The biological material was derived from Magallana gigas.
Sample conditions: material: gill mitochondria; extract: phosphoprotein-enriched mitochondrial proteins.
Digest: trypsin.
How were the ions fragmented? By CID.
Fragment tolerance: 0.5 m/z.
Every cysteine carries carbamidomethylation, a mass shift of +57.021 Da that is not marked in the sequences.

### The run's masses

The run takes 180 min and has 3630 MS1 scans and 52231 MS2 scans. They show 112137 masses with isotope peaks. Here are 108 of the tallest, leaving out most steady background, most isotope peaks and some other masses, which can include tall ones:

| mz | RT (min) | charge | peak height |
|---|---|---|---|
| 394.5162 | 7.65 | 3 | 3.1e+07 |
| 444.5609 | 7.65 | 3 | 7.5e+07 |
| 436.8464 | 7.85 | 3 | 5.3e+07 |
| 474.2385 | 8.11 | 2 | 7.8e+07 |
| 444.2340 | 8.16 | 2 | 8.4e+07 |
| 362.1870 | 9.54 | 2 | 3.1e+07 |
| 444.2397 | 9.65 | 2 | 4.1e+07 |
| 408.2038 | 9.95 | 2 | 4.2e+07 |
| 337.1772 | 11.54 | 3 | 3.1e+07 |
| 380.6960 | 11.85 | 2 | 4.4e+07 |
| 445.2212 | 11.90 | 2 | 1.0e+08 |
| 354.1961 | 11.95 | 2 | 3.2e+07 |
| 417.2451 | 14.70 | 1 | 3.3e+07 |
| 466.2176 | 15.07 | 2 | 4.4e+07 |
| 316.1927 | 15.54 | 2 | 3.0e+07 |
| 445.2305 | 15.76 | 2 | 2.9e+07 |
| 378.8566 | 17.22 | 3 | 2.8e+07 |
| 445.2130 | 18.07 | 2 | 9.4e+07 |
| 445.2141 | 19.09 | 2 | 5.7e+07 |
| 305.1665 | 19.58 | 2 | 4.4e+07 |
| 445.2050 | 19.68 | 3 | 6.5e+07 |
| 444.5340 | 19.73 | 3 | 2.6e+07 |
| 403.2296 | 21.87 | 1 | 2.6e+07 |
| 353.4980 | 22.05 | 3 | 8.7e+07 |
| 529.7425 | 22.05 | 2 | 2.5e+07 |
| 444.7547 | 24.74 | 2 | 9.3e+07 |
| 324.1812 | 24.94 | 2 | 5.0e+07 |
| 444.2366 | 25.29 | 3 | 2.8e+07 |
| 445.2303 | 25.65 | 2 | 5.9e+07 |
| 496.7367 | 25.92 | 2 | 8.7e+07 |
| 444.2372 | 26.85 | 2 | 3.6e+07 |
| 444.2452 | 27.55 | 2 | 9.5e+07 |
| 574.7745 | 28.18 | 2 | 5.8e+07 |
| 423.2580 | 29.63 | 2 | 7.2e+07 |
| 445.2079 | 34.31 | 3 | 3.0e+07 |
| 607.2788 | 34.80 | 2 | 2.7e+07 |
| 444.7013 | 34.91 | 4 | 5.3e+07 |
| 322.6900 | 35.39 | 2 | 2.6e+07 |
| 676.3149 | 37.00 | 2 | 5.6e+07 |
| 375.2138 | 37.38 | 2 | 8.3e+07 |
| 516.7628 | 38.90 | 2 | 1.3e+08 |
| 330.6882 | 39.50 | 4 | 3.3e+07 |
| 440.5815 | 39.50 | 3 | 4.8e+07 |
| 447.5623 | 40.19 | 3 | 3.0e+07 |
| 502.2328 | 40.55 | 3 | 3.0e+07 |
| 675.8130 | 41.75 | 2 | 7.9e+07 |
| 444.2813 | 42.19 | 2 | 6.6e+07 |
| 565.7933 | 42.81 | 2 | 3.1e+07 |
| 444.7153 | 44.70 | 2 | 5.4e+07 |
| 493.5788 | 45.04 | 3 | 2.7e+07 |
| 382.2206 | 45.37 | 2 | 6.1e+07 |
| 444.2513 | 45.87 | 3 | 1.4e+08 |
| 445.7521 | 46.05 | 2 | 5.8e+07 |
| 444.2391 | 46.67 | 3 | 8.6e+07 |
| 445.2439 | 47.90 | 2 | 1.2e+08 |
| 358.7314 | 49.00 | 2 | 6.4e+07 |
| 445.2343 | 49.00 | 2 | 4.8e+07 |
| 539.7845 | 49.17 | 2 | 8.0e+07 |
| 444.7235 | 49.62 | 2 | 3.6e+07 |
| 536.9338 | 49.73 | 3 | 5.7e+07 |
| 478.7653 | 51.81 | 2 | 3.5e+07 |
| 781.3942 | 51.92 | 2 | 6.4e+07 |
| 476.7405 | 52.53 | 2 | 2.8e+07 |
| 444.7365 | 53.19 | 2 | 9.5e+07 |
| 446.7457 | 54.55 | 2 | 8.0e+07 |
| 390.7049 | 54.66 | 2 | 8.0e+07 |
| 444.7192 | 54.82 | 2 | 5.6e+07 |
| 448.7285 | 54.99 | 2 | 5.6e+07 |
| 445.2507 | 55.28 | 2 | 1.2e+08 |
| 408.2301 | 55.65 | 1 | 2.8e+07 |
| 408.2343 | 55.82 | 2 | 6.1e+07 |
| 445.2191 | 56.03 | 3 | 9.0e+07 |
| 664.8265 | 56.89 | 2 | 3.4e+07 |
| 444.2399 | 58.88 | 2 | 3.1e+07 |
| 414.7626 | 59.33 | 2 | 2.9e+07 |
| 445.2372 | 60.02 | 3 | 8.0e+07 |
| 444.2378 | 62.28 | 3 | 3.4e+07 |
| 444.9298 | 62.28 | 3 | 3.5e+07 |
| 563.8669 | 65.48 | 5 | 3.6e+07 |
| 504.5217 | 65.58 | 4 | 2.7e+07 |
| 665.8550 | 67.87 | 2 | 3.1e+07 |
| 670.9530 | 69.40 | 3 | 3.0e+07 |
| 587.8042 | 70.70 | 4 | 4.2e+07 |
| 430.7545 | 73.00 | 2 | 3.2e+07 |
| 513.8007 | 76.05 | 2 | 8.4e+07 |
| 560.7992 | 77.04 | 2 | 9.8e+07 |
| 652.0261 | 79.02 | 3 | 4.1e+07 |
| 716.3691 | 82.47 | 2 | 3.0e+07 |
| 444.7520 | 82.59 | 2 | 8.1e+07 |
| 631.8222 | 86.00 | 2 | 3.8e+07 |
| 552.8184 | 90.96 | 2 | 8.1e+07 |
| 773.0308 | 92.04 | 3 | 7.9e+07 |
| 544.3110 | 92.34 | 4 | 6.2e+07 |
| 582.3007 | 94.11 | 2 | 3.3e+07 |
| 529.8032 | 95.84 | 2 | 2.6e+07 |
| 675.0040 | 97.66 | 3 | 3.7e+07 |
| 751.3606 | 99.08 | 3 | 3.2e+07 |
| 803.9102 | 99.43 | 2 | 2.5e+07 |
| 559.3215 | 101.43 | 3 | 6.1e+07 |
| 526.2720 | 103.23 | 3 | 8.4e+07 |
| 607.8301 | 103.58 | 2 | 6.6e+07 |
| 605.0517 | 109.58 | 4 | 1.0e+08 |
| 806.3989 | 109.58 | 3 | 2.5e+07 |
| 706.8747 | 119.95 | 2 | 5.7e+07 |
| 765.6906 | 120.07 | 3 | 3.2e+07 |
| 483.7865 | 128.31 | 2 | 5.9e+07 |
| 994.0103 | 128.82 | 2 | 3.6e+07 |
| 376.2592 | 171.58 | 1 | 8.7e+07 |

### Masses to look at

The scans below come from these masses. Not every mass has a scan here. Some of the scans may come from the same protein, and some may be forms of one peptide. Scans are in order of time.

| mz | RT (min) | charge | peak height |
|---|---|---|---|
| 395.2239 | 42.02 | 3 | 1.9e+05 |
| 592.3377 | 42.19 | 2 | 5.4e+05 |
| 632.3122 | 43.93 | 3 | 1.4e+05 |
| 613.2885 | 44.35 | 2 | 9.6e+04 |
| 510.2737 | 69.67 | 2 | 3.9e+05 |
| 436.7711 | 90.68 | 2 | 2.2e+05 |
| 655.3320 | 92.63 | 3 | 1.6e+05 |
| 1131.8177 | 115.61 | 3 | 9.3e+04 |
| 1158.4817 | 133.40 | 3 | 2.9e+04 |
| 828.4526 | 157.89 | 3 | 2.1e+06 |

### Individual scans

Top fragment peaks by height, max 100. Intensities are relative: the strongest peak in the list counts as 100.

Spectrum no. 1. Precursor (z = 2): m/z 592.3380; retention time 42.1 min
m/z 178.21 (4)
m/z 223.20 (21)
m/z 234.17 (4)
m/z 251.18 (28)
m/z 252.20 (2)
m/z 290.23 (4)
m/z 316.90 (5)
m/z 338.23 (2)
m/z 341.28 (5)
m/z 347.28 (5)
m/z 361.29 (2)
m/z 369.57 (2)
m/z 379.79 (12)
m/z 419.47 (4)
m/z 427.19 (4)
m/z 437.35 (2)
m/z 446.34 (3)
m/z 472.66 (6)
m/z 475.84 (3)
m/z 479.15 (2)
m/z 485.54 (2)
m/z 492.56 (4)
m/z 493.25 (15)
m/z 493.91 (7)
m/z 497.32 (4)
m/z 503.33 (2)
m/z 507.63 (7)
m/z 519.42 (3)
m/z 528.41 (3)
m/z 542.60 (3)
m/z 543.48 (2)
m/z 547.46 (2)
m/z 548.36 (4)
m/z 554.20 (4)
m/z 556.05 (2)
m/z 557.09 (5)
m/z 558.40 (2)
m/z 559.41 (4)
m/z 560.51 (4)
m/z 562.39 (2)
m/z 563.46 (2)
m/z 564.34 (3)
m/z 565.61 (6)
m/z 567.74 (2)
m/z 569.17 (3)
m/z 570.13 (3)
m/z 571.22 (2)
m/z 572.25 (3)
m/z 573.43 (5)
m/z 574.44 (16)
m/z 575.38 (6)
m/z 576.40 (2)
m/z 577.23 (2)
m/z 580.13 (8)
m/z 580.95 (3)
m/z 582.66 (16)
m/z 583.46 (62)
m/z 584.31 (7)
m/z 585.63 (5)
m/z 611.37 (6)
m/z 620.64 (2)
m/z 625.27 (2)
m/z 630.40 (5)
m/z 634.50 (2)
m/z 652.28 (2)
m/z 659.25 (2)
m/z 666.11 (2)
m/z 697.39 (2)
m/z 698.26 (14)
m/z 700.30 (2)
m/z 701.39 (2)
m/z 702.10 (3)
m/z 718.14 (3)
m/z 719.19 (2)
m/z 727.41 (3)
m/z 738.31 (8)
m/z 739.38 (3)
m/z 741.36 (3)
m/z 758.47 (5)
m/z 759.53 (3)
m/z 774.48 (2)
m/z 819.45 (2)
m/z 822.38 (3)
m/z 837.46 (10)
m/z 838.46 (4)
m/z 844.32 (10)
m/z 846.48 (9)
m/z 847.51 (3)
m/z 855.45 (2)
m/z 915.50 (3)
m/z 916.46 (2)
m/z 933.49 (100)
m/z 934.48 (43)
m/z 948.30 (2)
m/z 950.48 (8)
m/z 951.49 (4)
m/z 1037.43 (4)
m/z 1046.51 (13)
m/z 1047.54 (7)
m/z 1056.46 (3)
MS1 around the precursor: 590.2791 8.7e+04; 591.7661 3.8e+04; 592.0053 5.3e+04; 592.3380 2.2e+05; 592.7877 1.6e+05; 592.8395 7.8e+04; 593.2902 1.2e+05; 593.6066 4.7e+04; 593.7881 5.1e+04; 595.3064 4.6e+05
Interpreted peaks: 223.20 = a2 | 234.17 = y2 | 251.18 = b2 | 338.23 = b3 | 347.28 = y3 | 446.34 = y4 | 554.20 = b5 | 559.41 = y5 | 583.46 = precursor-H2O++ | 625.27 = b6 | 630.40 = y6 | 738.31 = b7 | 739.38 = b7 M+1 | 819.45 = b8-H2O | 837.46 = b8 | 838.46 = b8 M+1 | 846.48 = y8 | 847.51 = y8 M+1 | 915.50 = y9-H2O | 933.49 = y9 | 934.48 = y9 M+1 | 950.48 = b9 | 951.49 = b9 M+1 | 1046.51 = y10 | 1047.54 = y10 M+1
Call: HISSEAIVLSK (99%)

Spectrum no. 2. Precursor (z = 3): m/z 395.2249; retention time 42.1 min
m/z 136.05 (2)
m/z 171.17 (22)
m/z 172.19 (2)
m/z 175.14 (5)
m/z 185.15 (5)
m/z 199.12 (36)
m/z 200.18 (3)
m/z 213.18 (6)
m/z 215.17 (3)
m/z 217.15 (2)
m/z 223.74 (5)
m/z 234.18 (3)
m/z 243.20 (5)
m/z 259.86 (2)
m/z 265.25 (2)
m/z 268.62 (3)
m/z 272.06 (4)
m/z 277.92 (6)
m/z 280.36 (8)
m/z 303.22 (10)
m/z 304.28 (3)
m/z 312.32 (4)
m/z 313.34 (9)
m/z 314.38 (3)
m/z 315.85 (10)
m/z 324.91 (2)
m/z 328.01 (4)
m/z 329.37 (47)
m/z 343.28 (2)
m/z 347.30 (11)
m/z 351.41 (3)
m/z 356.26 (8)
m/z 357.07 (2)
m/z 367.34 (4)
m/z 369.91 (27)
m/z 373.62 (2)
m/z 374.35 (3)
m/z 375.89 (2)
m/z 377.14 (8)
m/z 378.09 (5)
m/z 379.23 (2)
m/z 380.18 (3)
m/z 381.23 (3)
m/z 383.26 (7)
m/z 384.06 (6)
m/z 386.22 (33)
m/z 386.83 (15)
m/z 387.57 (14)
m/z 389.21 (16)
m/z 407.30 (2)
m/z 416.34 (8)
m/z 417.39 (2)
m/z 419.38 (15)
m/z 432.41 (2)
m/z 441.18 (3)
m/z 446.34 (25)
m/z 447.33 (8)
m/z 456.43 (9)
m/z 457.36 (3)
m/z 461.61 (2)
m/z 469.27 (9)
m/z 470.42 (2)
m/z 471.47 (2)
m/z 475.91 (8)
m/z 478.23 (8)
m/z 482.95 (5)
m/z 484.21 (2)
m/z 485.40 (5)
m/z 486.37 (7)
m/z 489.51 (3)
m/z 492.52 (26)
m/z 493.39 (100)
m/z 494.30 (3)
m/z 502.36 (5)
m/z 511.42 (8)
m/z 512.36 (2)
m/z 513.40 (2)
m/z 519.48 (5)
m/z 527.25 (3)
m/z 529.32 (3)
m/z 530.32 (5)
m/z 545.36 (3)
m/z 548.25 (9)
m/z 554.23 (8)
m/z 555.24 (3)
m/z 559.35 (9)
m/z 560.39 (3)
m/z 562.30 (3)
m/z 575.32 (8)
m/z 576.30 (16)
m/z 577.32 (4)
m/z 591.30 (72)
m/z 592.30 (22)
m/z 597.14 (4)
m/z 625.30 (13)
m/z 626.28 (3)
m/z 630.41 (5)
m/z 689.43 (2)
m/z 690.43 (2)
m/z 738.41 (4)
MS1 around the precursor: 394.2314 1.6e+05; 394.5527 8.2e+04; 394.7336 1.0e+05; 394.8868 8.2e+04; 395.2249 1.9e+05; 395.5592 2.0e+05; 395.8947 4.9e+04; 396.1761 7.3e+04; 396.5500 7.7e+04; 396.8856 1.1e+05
Same neutral mass as scan 1, in a different charge state and at about the same time. The peaks in common include that scan's b5, b6, b7, y2, y3, y4, y5 and y6.
Interpreted peaks: 234.18 = y2 | 313.34 = b6++ | 315.85 = y6++ | 347.30 = y3 | 369.91 = b7++ | 389.21 = precursor-H2O+++ | 419.38 = b8++ | 446.34 = y4 | 447.33 = y4 M+1 | 554.23 = b5 | 555.24 = b5 M+1 | 559.35 = y5 | 560.39 = y5 M+1 | 625.30 = b6 | 626.28 = b6 M+1 | 630.41 = y6 | 738.41 = b7
Call: HISSEAIVLSK (90%)

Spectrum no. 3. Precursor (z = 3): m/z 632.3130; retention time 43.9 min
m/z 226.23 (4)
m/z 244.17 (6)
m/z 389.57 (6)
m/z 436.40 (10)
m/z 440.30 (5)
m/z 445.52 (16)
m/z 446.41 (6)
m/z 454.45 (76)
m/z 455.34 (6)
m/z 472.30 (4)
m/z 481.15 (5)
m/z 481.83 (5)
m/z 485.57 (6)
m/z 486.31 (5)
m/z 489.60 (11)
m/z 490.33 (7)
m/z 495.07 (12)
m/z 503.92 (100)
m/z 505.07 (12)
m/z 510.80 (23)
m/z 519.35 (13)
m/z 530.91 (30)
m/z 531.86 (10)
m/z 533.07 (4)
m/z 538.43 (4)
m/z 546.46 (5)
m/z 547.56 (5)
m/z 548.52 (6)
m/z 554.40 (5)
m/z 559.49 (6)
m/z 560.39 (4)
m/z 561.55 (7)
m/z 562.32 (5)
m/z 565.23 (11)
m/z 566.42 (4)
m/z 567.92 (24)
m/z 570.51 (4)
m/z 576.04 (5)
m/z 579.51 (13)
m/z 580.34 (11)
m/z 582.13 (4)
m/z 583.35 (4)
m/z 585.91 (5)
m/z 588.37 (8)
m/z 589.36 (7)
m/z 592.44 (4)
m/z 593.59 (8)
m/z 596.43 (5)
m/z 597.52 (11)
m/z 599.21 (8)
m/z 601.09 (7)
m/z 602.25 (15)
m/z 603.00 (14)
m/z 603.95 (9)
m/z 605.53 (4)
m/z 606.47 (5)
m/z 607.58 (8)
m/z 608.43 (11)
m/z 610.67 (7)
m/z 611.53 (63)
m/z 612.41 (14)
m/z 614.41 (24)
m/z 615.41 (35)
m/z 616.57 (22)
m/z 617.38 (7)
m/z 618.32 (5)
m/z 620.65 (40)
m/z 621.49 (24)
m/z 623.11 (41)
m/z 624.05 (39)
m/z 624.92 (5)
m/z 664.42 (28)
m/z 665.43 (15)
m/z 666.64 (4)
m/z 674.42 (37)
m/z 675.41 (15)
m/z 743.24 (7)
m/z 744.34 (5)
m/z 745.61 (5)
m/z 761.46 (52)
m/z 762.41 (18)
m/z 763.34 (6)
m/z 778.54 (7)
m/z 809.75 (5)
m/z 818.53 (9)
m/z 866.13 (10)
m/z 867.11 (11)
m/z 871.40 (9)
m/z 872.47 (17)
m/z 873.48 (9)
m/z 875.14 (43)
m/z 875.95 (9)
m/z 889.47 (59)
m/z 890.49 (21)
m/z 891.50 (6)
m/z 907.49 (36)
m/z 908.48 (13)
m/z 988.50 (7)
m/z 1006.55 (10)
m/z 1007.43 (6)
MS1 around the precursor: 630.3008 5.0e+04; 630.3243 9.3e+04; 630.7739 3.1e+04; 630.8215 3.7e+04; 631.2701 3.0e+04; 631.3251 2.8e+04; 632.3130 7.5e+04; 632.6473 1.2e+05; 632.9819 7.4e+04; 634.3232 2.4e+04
Interpreted peaks: 436.40 = y8-H2O++ | 445.52 = y8++ or b8-H2O++ | 454.45 = b8++ | 495.07 = y9++ or b9-H2O++ | 503.92 = b9++ | 565.23 = b5 | 566.42 = b5 M+1 | 567.92 = b10++ | 611.53 = b11++ | 664.42 = b6 | 665.43 = b6 M+1 | 674.42 = y6 | 675.41 = y6 M+1 | 761.46 = y7 | 762.41 = y7 M+1 | 778.54 = b7 | 818.53 = b15++ | 866.13 = b16-H2O++ | 872.47 = y8-NH3 | 873.48 = y8-NH3 M+1 | 875.14 = b16++ | 889.47 = y8 | 890.49 = y8 M+1 | 907.49 = b8 | 908.48 = b8 M+1 | 1006.55 = b9 | 1007.43 = b9 M+1
Call: HVEQAVNEVQSGNDQLK (99%)

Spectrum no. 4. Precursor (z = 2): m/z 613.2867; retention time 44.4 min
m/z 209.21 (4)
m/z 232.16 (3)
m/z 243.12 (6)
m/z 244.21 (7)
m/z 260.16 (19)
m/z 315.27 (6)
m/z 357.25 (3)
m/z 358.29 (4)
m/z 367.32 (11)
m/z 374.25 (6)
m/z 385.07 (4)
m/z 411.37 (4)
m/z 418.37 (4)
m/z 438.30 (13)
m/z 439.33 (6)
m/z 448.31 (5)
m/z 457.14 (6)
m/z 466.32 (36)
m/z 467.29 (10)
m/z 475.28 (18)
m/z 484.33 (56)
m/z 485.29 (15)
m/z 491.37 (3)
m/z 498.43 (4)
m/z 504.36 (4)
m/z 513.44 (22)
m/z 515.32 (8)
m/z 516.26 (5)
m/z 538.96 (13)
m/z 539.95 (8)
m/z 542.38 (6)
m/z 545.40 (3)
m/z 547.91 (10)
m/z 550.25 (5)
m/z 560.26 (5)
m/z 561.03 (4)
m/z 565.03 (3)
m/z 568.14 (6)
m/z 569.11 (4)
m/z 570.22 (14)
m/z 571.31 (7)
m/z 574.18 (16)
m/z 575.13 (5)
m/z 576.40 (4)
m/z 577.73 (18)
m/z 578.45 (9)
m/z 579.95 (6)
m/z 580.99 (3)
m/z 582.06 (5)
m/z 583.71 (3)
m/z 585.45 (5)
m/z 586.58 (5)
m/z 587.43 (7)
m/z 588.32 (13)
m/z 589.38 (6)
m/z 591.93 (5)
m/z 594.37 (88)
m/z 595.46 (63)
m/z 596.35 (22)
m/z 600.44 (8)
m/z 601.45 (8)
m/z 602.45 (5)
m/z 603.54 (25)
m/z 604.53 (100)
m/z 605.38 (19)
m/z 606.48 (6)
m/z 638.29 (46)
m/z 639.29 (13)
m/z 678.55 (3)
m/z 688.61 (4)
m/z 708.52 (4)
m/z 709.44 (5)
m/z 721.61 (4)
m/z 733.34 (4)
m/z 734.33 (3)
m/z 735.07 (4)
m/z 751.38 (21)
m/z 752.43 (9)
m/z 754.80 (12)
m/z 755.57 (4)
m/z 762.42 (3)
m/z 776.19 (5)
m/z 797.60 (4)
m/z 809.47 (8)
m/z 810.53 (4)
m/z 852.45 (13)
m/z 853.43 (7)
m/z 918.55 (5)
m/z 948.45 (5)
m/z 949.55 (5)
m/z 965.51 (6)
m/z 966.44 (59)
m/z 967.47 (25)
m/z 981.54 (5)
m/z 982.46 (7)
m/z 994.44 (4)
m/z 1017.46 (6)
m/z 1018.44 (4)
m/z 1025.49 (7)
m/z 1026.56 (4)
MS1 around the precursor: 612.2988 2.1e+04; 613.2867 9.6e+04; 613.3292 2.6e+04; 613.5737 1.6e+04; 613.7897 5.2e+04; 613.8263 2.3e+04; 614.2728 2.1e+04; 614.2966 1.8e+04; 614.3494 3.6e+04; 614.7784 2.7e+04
Interpreted peaks: 232.16 = a2 | 243.12 = b2-NH3 | 244.21 = y2 | 260.16 = b2 | 315.27 = y3 | 357.25 = b3-NH3 | 374.25 = b3 | 475.28 = y4 or b4 | 538.96 = y9-H2O++ | 547.91 = y9++ | 570.22 = b5-H2O | 588.32 = b5 | 589.38 = b5 M+1 | 604.53 = precursor-H2O++ | 638.29 = y5 | 639.29 = y5 M+1 | 733.34 = b6-H2O | 751.38 = y6 or b6 | 852.45 = y7 | 853.43 = y7 M+1 | 948.45 = y8-H2O | 965.51 = b8-NH3 | 966.44 = y8 | 967.47 = y8 M+1 | 982.46 = b8
Call: MQNTLYCAPK (99%)

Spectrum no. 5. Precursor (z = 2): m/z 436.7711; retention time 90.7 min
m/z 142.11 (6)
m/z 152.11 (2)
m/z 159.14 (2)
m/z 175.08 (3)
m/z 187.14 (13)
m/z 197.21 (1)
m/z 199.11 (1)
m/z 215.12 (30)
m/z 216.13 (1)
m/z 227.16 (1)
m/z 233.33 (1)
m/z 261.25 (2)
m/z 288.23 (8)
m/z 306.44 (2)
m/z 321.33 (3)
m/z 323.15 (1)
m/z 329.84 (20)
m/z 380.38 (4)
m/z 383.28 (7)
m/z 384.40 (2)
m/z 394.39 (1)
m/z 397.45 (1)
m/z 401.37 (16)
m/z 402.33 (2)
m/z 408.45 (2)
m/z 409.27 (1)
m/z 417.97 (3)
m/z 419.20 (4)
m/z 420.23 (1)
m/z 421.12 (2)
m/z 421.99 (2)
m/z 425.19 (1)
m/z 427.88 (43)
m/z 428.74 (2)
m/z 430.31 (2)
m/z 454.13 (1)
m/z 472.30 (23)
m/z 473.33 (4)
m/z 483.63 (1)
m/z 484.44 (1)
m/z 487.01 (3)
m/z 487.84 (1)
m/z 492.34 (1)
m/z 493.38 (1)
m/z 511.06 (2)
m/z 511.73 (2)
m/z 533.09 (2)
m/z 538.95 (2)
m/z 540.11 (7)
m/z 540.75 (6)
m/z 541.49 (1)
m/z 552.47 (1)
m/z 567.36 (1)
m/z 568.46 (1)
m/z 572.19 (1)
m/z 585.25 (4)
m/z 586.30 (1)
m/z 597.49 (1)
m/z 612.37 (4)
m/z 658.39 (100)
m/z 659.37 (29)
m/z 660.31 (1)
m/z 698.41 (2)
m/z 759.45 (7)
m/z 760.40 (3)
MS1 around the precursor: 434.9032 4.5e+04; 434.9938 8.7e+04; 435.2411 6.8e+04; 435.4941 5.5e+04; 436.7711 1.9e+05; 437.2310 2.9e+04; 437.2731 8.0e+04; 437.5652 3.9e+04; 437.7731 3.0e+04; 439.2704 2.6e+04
Interpreted peaks: 175.08 = y1 | 187.14 = a2 | 215.12 = b2 | 288.23 = y2 | 329.84 = y5++ | 380.38 = y6++ | 401.37 = y3 | 402.33 = y3 M+1 | 427.88 = precursor-H2O++ | 472.30 = y4 | 473.33 = y4 M+1 | 585.25 = b5 | 586.30 = b5 M+1 | 658.39 = y5 | 659.37 = y5 M+1 | 698.41 = b6 | 759.45 = y6 | 760.40 = y6 M+1
Call: ITWAIIR (99%)

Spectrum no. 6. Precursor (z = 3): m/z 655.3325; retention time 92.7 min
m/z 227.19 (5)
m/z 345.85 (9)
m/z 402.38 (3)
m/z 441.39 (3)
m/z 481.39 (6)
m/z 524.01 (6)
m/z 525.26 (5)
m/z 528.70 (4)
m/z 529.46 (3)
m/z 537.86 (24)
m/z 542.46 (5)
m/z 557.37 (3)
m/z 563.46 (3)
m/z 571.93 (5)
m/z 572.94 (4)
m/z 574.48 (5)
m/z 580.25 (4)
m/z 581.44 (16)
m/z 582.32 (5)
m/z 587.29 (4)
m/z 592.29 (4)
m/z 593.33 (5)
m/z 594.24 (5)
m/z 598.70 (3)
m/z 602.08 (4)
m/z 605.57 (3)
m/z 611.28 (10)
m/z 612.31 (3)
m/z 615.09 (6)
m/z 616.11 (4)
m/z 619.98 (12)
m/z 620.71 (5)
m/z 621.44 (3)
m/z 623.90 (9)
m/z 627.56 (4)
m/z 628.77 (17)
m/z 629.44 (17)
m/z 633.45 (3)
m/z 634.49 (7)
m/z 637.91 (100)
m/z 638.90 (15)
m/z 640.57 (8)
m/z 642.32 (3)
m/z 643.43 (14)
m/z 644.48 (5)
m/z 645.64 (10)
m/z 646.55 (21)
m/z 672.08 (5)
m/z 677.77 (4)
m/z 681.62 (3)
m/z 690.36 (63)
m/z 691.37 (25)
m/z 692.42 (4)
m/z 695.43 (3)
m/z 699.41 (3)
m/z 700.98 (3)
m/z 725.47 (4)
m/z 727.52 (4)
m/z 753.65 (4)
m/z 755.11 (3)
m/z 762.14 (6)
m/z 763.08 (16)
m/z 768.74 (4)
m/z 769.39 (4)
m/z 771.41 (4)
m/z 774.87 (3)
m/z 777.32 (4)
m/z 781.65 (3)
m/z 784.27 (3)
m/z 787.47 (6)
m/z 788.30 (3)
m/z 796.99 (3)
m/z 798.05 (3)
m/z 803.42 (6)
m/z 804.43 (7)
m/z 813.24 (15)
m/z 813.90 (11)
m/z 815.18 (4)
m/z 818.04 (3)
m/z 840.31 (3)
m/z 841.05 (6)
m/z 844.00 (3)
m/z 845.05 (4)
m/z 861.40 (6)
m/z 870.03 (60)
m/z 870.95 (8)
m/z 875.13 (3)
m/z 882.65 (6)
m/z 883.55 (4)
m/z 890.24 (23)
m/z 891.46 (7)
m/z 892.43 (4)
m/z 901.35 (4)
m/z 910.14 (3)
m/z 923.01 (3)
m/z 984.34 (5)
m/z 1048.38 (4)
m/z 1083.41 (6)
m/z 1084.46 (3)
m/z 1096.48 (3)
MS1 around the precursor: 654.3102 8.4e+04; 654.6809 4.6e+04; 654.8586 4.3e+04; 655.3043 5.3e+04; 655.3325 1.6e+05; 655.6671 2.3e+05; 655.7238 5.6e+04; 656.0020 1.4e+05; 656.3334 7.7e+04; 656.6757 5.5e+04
Interpreted peaks: 345.85 = y6++ | 537.86 = b9++ | 581.44 = b10++ | 593.33 = y5 | 628.77 = b11-H2O++ | 637.91 = b11++ | 690.36 = y6 | 691.37 = y6 M+1 | 803.42 = y7
Call: SKKEEEDDLSLPGFLEK (99%)

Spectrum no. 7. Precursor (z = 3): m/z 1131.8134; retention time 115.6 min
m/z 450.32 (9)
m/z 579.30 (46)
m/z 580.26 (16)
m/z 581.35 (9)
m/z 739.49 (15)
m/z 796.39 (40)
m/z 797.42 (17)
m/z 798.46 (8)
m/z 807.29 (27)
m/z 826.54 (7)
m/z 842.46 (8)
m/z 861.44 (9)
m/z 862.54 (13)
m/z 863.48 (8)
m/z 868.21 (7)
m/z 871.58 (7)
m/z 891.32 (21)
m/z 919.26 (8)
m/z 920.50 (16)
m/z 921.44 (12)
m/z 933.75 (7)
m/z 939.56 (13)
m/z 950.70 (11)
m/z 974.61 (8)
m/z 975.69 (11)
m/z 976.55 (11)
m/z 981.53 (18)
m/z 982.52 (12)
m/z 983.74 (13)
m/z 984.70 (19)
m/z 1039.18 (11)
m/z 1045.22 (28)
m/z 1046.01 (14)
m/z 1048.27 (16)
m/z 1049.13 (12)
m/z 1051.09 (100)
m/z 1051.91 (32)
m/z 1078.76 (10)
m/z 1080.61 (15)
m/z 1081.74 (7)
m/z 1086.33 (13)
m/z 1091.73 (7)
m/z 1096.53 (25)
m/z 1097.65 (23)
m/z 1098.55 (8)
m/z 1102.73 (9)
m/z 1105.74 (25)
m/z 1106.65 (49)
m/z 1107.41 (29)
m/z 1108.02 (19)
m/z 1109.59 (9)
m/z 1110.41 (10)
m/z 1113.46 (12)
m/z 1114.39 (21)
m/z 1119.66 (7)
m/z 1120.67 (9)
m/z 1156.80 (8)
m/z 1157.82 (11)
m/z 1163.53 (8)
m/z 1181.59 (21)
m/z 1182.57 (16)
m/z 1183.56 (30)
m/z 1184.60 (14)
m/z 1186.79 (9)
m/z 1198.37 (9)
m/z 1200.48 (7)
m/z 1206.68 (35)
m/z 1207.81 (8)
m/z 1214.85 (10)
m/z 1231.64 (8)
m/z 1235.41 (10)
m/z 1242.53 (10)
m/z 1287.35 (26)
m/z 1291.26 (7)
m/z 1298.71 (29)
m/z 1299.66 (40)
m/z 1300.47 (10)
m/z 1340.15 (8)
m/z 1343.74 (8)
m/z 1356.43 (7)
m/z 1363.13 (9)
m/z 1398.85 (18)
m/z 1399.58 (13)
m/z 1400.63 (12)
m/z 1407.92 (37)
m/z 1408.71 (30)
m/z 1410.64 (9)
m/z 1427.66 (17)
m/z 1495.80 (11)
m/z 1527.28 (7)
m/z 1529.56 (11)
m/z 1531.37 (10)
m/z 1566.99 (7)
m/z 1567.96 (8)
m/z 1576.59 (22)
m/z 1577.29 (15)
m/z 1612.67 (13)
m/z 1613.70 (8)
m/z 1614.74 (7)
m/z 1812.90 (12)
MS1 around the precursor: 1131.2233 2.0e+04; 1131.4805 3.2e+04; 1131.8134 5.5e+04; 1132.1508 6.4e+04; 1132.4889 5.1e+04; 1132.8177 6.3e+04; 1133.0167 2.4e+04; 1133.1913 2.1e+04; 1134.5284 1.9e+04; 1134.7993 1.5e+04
Interpreted peaks: 579.30 = y4 | 580.26 = y4 M+1 | 739.49 = y5 | 796.39 = y6 | 797.42 = y6 M+1 | 862.54 = y14-H2O++ | 871.58 = y14++ | 891.32 = b15++ | 920.50 = b8 | 981.53 = y8 | 982.52 = y8 M+1 | 1051.09 = y26+++ | 1080.61 = b9 | 1081.74 = b9 M+1 | 1096.53 = y9 | 1157.82 = y19++ | 1181.59 = b10 | 1182.57 = b10 M+1 | 1183.56 = y10 | 1184.60 = y10 M+1 | 1299.66 = b22++ | 1407.92 = b24++ | 1427.66 = y12 | 1613.70 = y13 | 1614.74 = y13 M+1
Call: IEPCGHLLCTPCLTQWQ(+0.98)DSDGQGCPFCR (65%); or IEPCGHLLCTPCLTQ(+0.98)WQDSDGQGCPFCR (15%); or IEPCGHLLCTPCLTQWQDSDGQGCPFCR selected as M+1 (5%)

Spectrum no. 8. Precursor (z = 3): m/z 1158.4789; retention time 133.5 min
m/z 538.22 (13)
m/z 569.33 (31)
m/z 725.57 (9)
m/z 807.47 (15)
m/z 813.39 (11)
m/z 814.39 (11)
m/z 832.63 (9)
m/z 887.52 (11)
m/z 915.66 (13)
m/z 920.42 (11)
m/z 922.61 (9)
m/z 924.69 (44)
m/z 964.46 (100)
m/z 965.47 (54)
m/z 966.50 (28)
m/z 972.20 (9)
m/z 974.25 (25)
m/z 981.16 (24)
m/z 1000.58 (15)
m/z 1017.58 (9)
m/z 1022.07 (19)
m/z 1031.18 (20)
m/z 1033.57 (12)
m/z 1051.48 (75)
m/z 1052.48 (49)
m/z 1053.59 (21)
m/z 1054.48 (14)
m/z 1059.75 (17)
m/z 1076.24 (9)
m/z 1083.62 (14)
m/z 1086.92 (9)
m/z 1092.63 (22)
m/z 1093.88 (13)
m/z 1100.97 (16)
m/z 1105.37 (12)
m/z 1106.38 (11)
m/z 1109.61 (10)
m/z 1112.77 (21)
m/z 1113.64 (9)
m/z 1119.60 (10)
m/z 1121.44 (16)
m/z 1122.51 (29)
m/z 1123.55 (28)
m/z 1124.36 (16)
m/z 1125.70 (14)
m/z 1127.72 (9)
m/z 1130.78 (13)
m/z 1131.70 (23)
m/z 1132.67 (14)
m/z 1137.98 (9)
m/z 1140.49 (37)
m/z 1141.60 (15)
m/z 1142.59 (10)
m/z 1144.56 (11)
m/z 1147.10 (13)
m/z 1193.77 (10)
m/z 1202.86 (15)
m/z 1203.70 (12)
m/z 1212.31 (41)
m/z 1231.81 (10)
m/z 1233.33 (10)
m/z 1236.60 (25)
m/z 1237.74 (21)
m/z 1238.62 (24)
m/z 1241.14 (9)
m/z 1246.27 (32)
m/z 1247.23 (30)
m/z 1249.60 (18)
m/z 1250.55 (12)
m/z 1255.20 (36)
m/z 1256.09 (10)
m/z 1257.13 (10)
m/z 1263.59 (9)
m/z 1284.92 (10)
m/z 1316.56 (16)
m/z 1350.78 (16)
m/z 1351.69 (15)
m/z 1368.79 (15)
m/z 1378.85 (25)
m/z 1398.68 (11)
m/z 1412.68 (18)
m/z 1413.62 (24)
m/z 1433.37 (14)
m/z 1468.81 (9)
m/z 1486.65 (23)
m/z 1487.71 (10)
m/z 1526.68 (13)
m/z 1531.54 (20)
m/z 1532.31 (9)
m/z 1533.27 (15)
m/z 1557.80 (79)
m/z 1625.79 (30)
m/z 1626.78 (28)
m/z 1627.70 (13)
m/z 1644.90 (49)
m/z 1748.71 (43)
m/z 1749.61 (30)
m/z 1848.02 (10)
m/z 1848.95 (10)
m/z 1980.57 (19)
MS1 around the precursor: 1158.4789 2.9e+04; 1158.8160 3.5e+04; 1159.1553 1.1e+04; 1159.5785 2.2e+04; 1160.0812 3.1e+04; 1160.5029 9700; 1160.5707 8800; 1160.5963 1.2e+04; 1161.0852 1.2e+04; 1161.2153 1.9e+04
Interpreted peaks: none made
Call: none found

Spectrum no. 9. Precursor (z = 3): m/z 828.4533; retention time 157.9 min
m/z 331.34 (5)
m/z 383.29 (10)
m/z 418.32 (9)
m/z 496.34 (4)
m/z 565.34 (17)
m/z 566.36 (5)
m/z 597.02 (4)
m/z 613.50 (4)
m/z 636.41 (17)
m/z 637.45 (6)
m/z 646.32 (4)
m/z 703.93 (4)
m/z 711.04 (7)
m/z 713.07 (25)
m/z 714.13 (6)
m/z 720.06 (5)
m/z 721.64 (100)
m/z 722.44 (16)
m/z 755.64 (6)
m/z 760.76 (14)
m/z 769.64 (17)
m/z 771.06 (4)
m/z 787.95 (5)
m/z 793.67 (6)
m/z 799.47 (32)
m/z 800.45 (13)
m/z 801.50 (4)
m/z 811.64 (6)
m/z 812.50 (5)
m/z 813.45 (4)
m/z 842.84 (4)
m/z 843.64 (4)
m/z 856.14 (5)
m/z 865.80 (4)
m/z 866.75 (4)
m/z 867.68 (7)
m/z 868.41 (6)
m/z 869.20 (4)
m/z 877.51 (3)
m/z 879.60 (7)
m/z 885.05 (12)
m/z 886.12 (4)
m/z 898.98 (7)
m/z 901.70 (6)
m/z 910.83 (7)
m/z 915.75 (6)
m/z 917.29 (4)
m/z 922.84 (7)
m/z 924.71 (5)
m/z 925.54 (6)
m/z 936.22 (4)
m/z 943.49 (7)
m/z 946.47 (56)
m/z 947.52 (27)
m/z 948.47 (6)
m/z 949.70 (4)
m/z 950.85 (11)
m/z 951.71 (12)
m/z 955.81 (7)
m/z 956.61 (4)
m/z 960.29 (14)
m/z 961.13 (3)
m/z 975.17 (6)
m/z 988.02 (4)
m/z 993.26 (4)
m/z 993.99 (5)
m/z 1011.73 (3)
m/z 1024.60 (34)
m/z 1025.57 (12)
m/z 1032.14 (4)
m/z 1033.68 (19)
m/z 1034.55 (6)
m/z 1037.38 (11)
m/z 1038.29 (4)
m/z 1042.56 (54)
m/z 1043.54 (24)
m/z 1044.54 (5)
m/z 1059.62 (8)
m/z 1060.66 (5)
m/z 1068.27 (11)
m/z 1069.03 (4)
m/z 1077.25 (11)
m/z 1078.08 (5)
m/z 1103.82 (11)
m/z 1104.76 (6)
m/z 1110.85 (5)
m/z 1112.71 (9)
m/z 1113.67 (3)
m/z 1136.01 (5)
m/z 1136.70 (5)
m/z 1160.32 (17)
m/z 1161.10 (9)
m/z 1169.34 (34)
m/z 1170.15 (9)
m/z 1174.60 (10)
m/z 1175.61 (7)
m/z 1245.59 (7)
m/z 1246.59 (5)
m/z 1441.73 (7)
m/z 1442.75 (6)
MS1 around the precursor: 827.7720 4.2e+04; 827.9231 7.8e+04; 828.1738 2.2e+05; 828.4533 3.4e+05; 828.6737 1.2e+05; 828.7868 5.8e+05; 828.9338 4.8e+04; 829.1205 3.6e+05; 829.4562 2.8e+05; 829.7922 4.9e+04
Interpreted peaks: 331.34 = y3 | 418.32 = y4 | 565.34 = y5 | 566.36 = y5 M+1 | 613.50 = b6 | 636.41 = y6 | 637.45 = y6 M+1 | 713.07 = b14++ | 721.64 = y13++ | 769.64 = b15++ | 771.06 = y14++ | 799.47 = y7 | 800.45 = y7 M+1 | 925.54 = b9-H2O | 943.49 = b9 | 946.47 = y8 | 947.52 = y8 M+1 | 960.29 = b18++ | 1024.60 = b10-H2O or b19-H2O++ | 1033.68 = b19++ | 1042.56 = b10 | 1043.54 = b10 M+1 | 1059.62 = y9 | 1060.66 = y9 M+1 | 1068.27 = b20-H2O++ | 1077.25 = b20++ | 1103.82 = b21-H2O++ | 1112.71 = b21++ | 1160.32 = b22-H2O++ | 1169.34 = b22++ | 1174.60 = y10 | 1175.61 = y10 M+1 | 1245.59 = y11 | 1246.59 = y11 M+1 | 1441.73 = y13 | 1442.75 = y13 M+1
Call: VLSEAIKDSVPVADIFYAFSALK (99%)

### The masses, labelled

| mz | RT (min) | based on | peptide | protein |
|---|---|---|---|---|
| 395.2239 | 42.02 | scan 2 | HISSEAIVLSK | Dolichyl-diphosphooligosaccharide--protein glycosyltransferase subunit 2 (A0A8W8N7H8) |
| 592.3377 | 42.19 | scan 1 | HISSEAIVLSK | Dolichyl-diphosphooligosaccharide--protein glycosyltransferase subunit 2 (A0A8W8N7H8) |
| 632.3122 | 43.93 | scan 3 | HVEQAVNEVQSGNDQLK | Syntaxin-1A (K1S0L1) |
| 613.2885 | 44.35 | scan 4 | MQNTLYCAPK | Syntaxin-1A (K1S0L1) |
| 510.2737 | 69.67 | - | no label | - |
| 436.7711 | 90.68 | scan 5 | ITWAIIR | H(+)-transporting two-sector ATPase (K1Q9V3) |
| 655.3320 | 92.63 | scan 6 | SKKEEEDDLSLPGFLEK | Syntaxin-1A (K1S0L1) |
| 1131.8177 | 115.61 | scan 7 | IEPCGHLLCTPCLTQWQ(+0.98)DSDGQGCPFCR (modification uncertain) | E3 ubiquitin-protein ligase CBL (A0A8W8KUE0) |
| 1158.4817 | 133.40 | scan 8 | no label | - |
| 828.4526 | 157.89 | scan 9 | VLSEAIKDSVPVADIFYAFSALK | Dolichyl-diphosphooligosaccharide--protein glycosyltransferase subunit 2 (A0A8W8N7H8) |

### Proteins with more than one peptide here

- Scans 1, 2 and 9: 2 peptides of Dolichyl-diphosphooligosaccharide--protein glycosyltransferase subunit 2 (A0A8W8N7H8, Magallana gigas). These scans cover residues 109-131 and 308-318 of its 631 residues.
- Scans 3, 4 and 6: 3 peptides of Syntaxin-1A (CGI_10015242, K1S0L1, Magallana gigas). These scans cover residues 30-46, 67-76 and 254-270 of its 312 residues.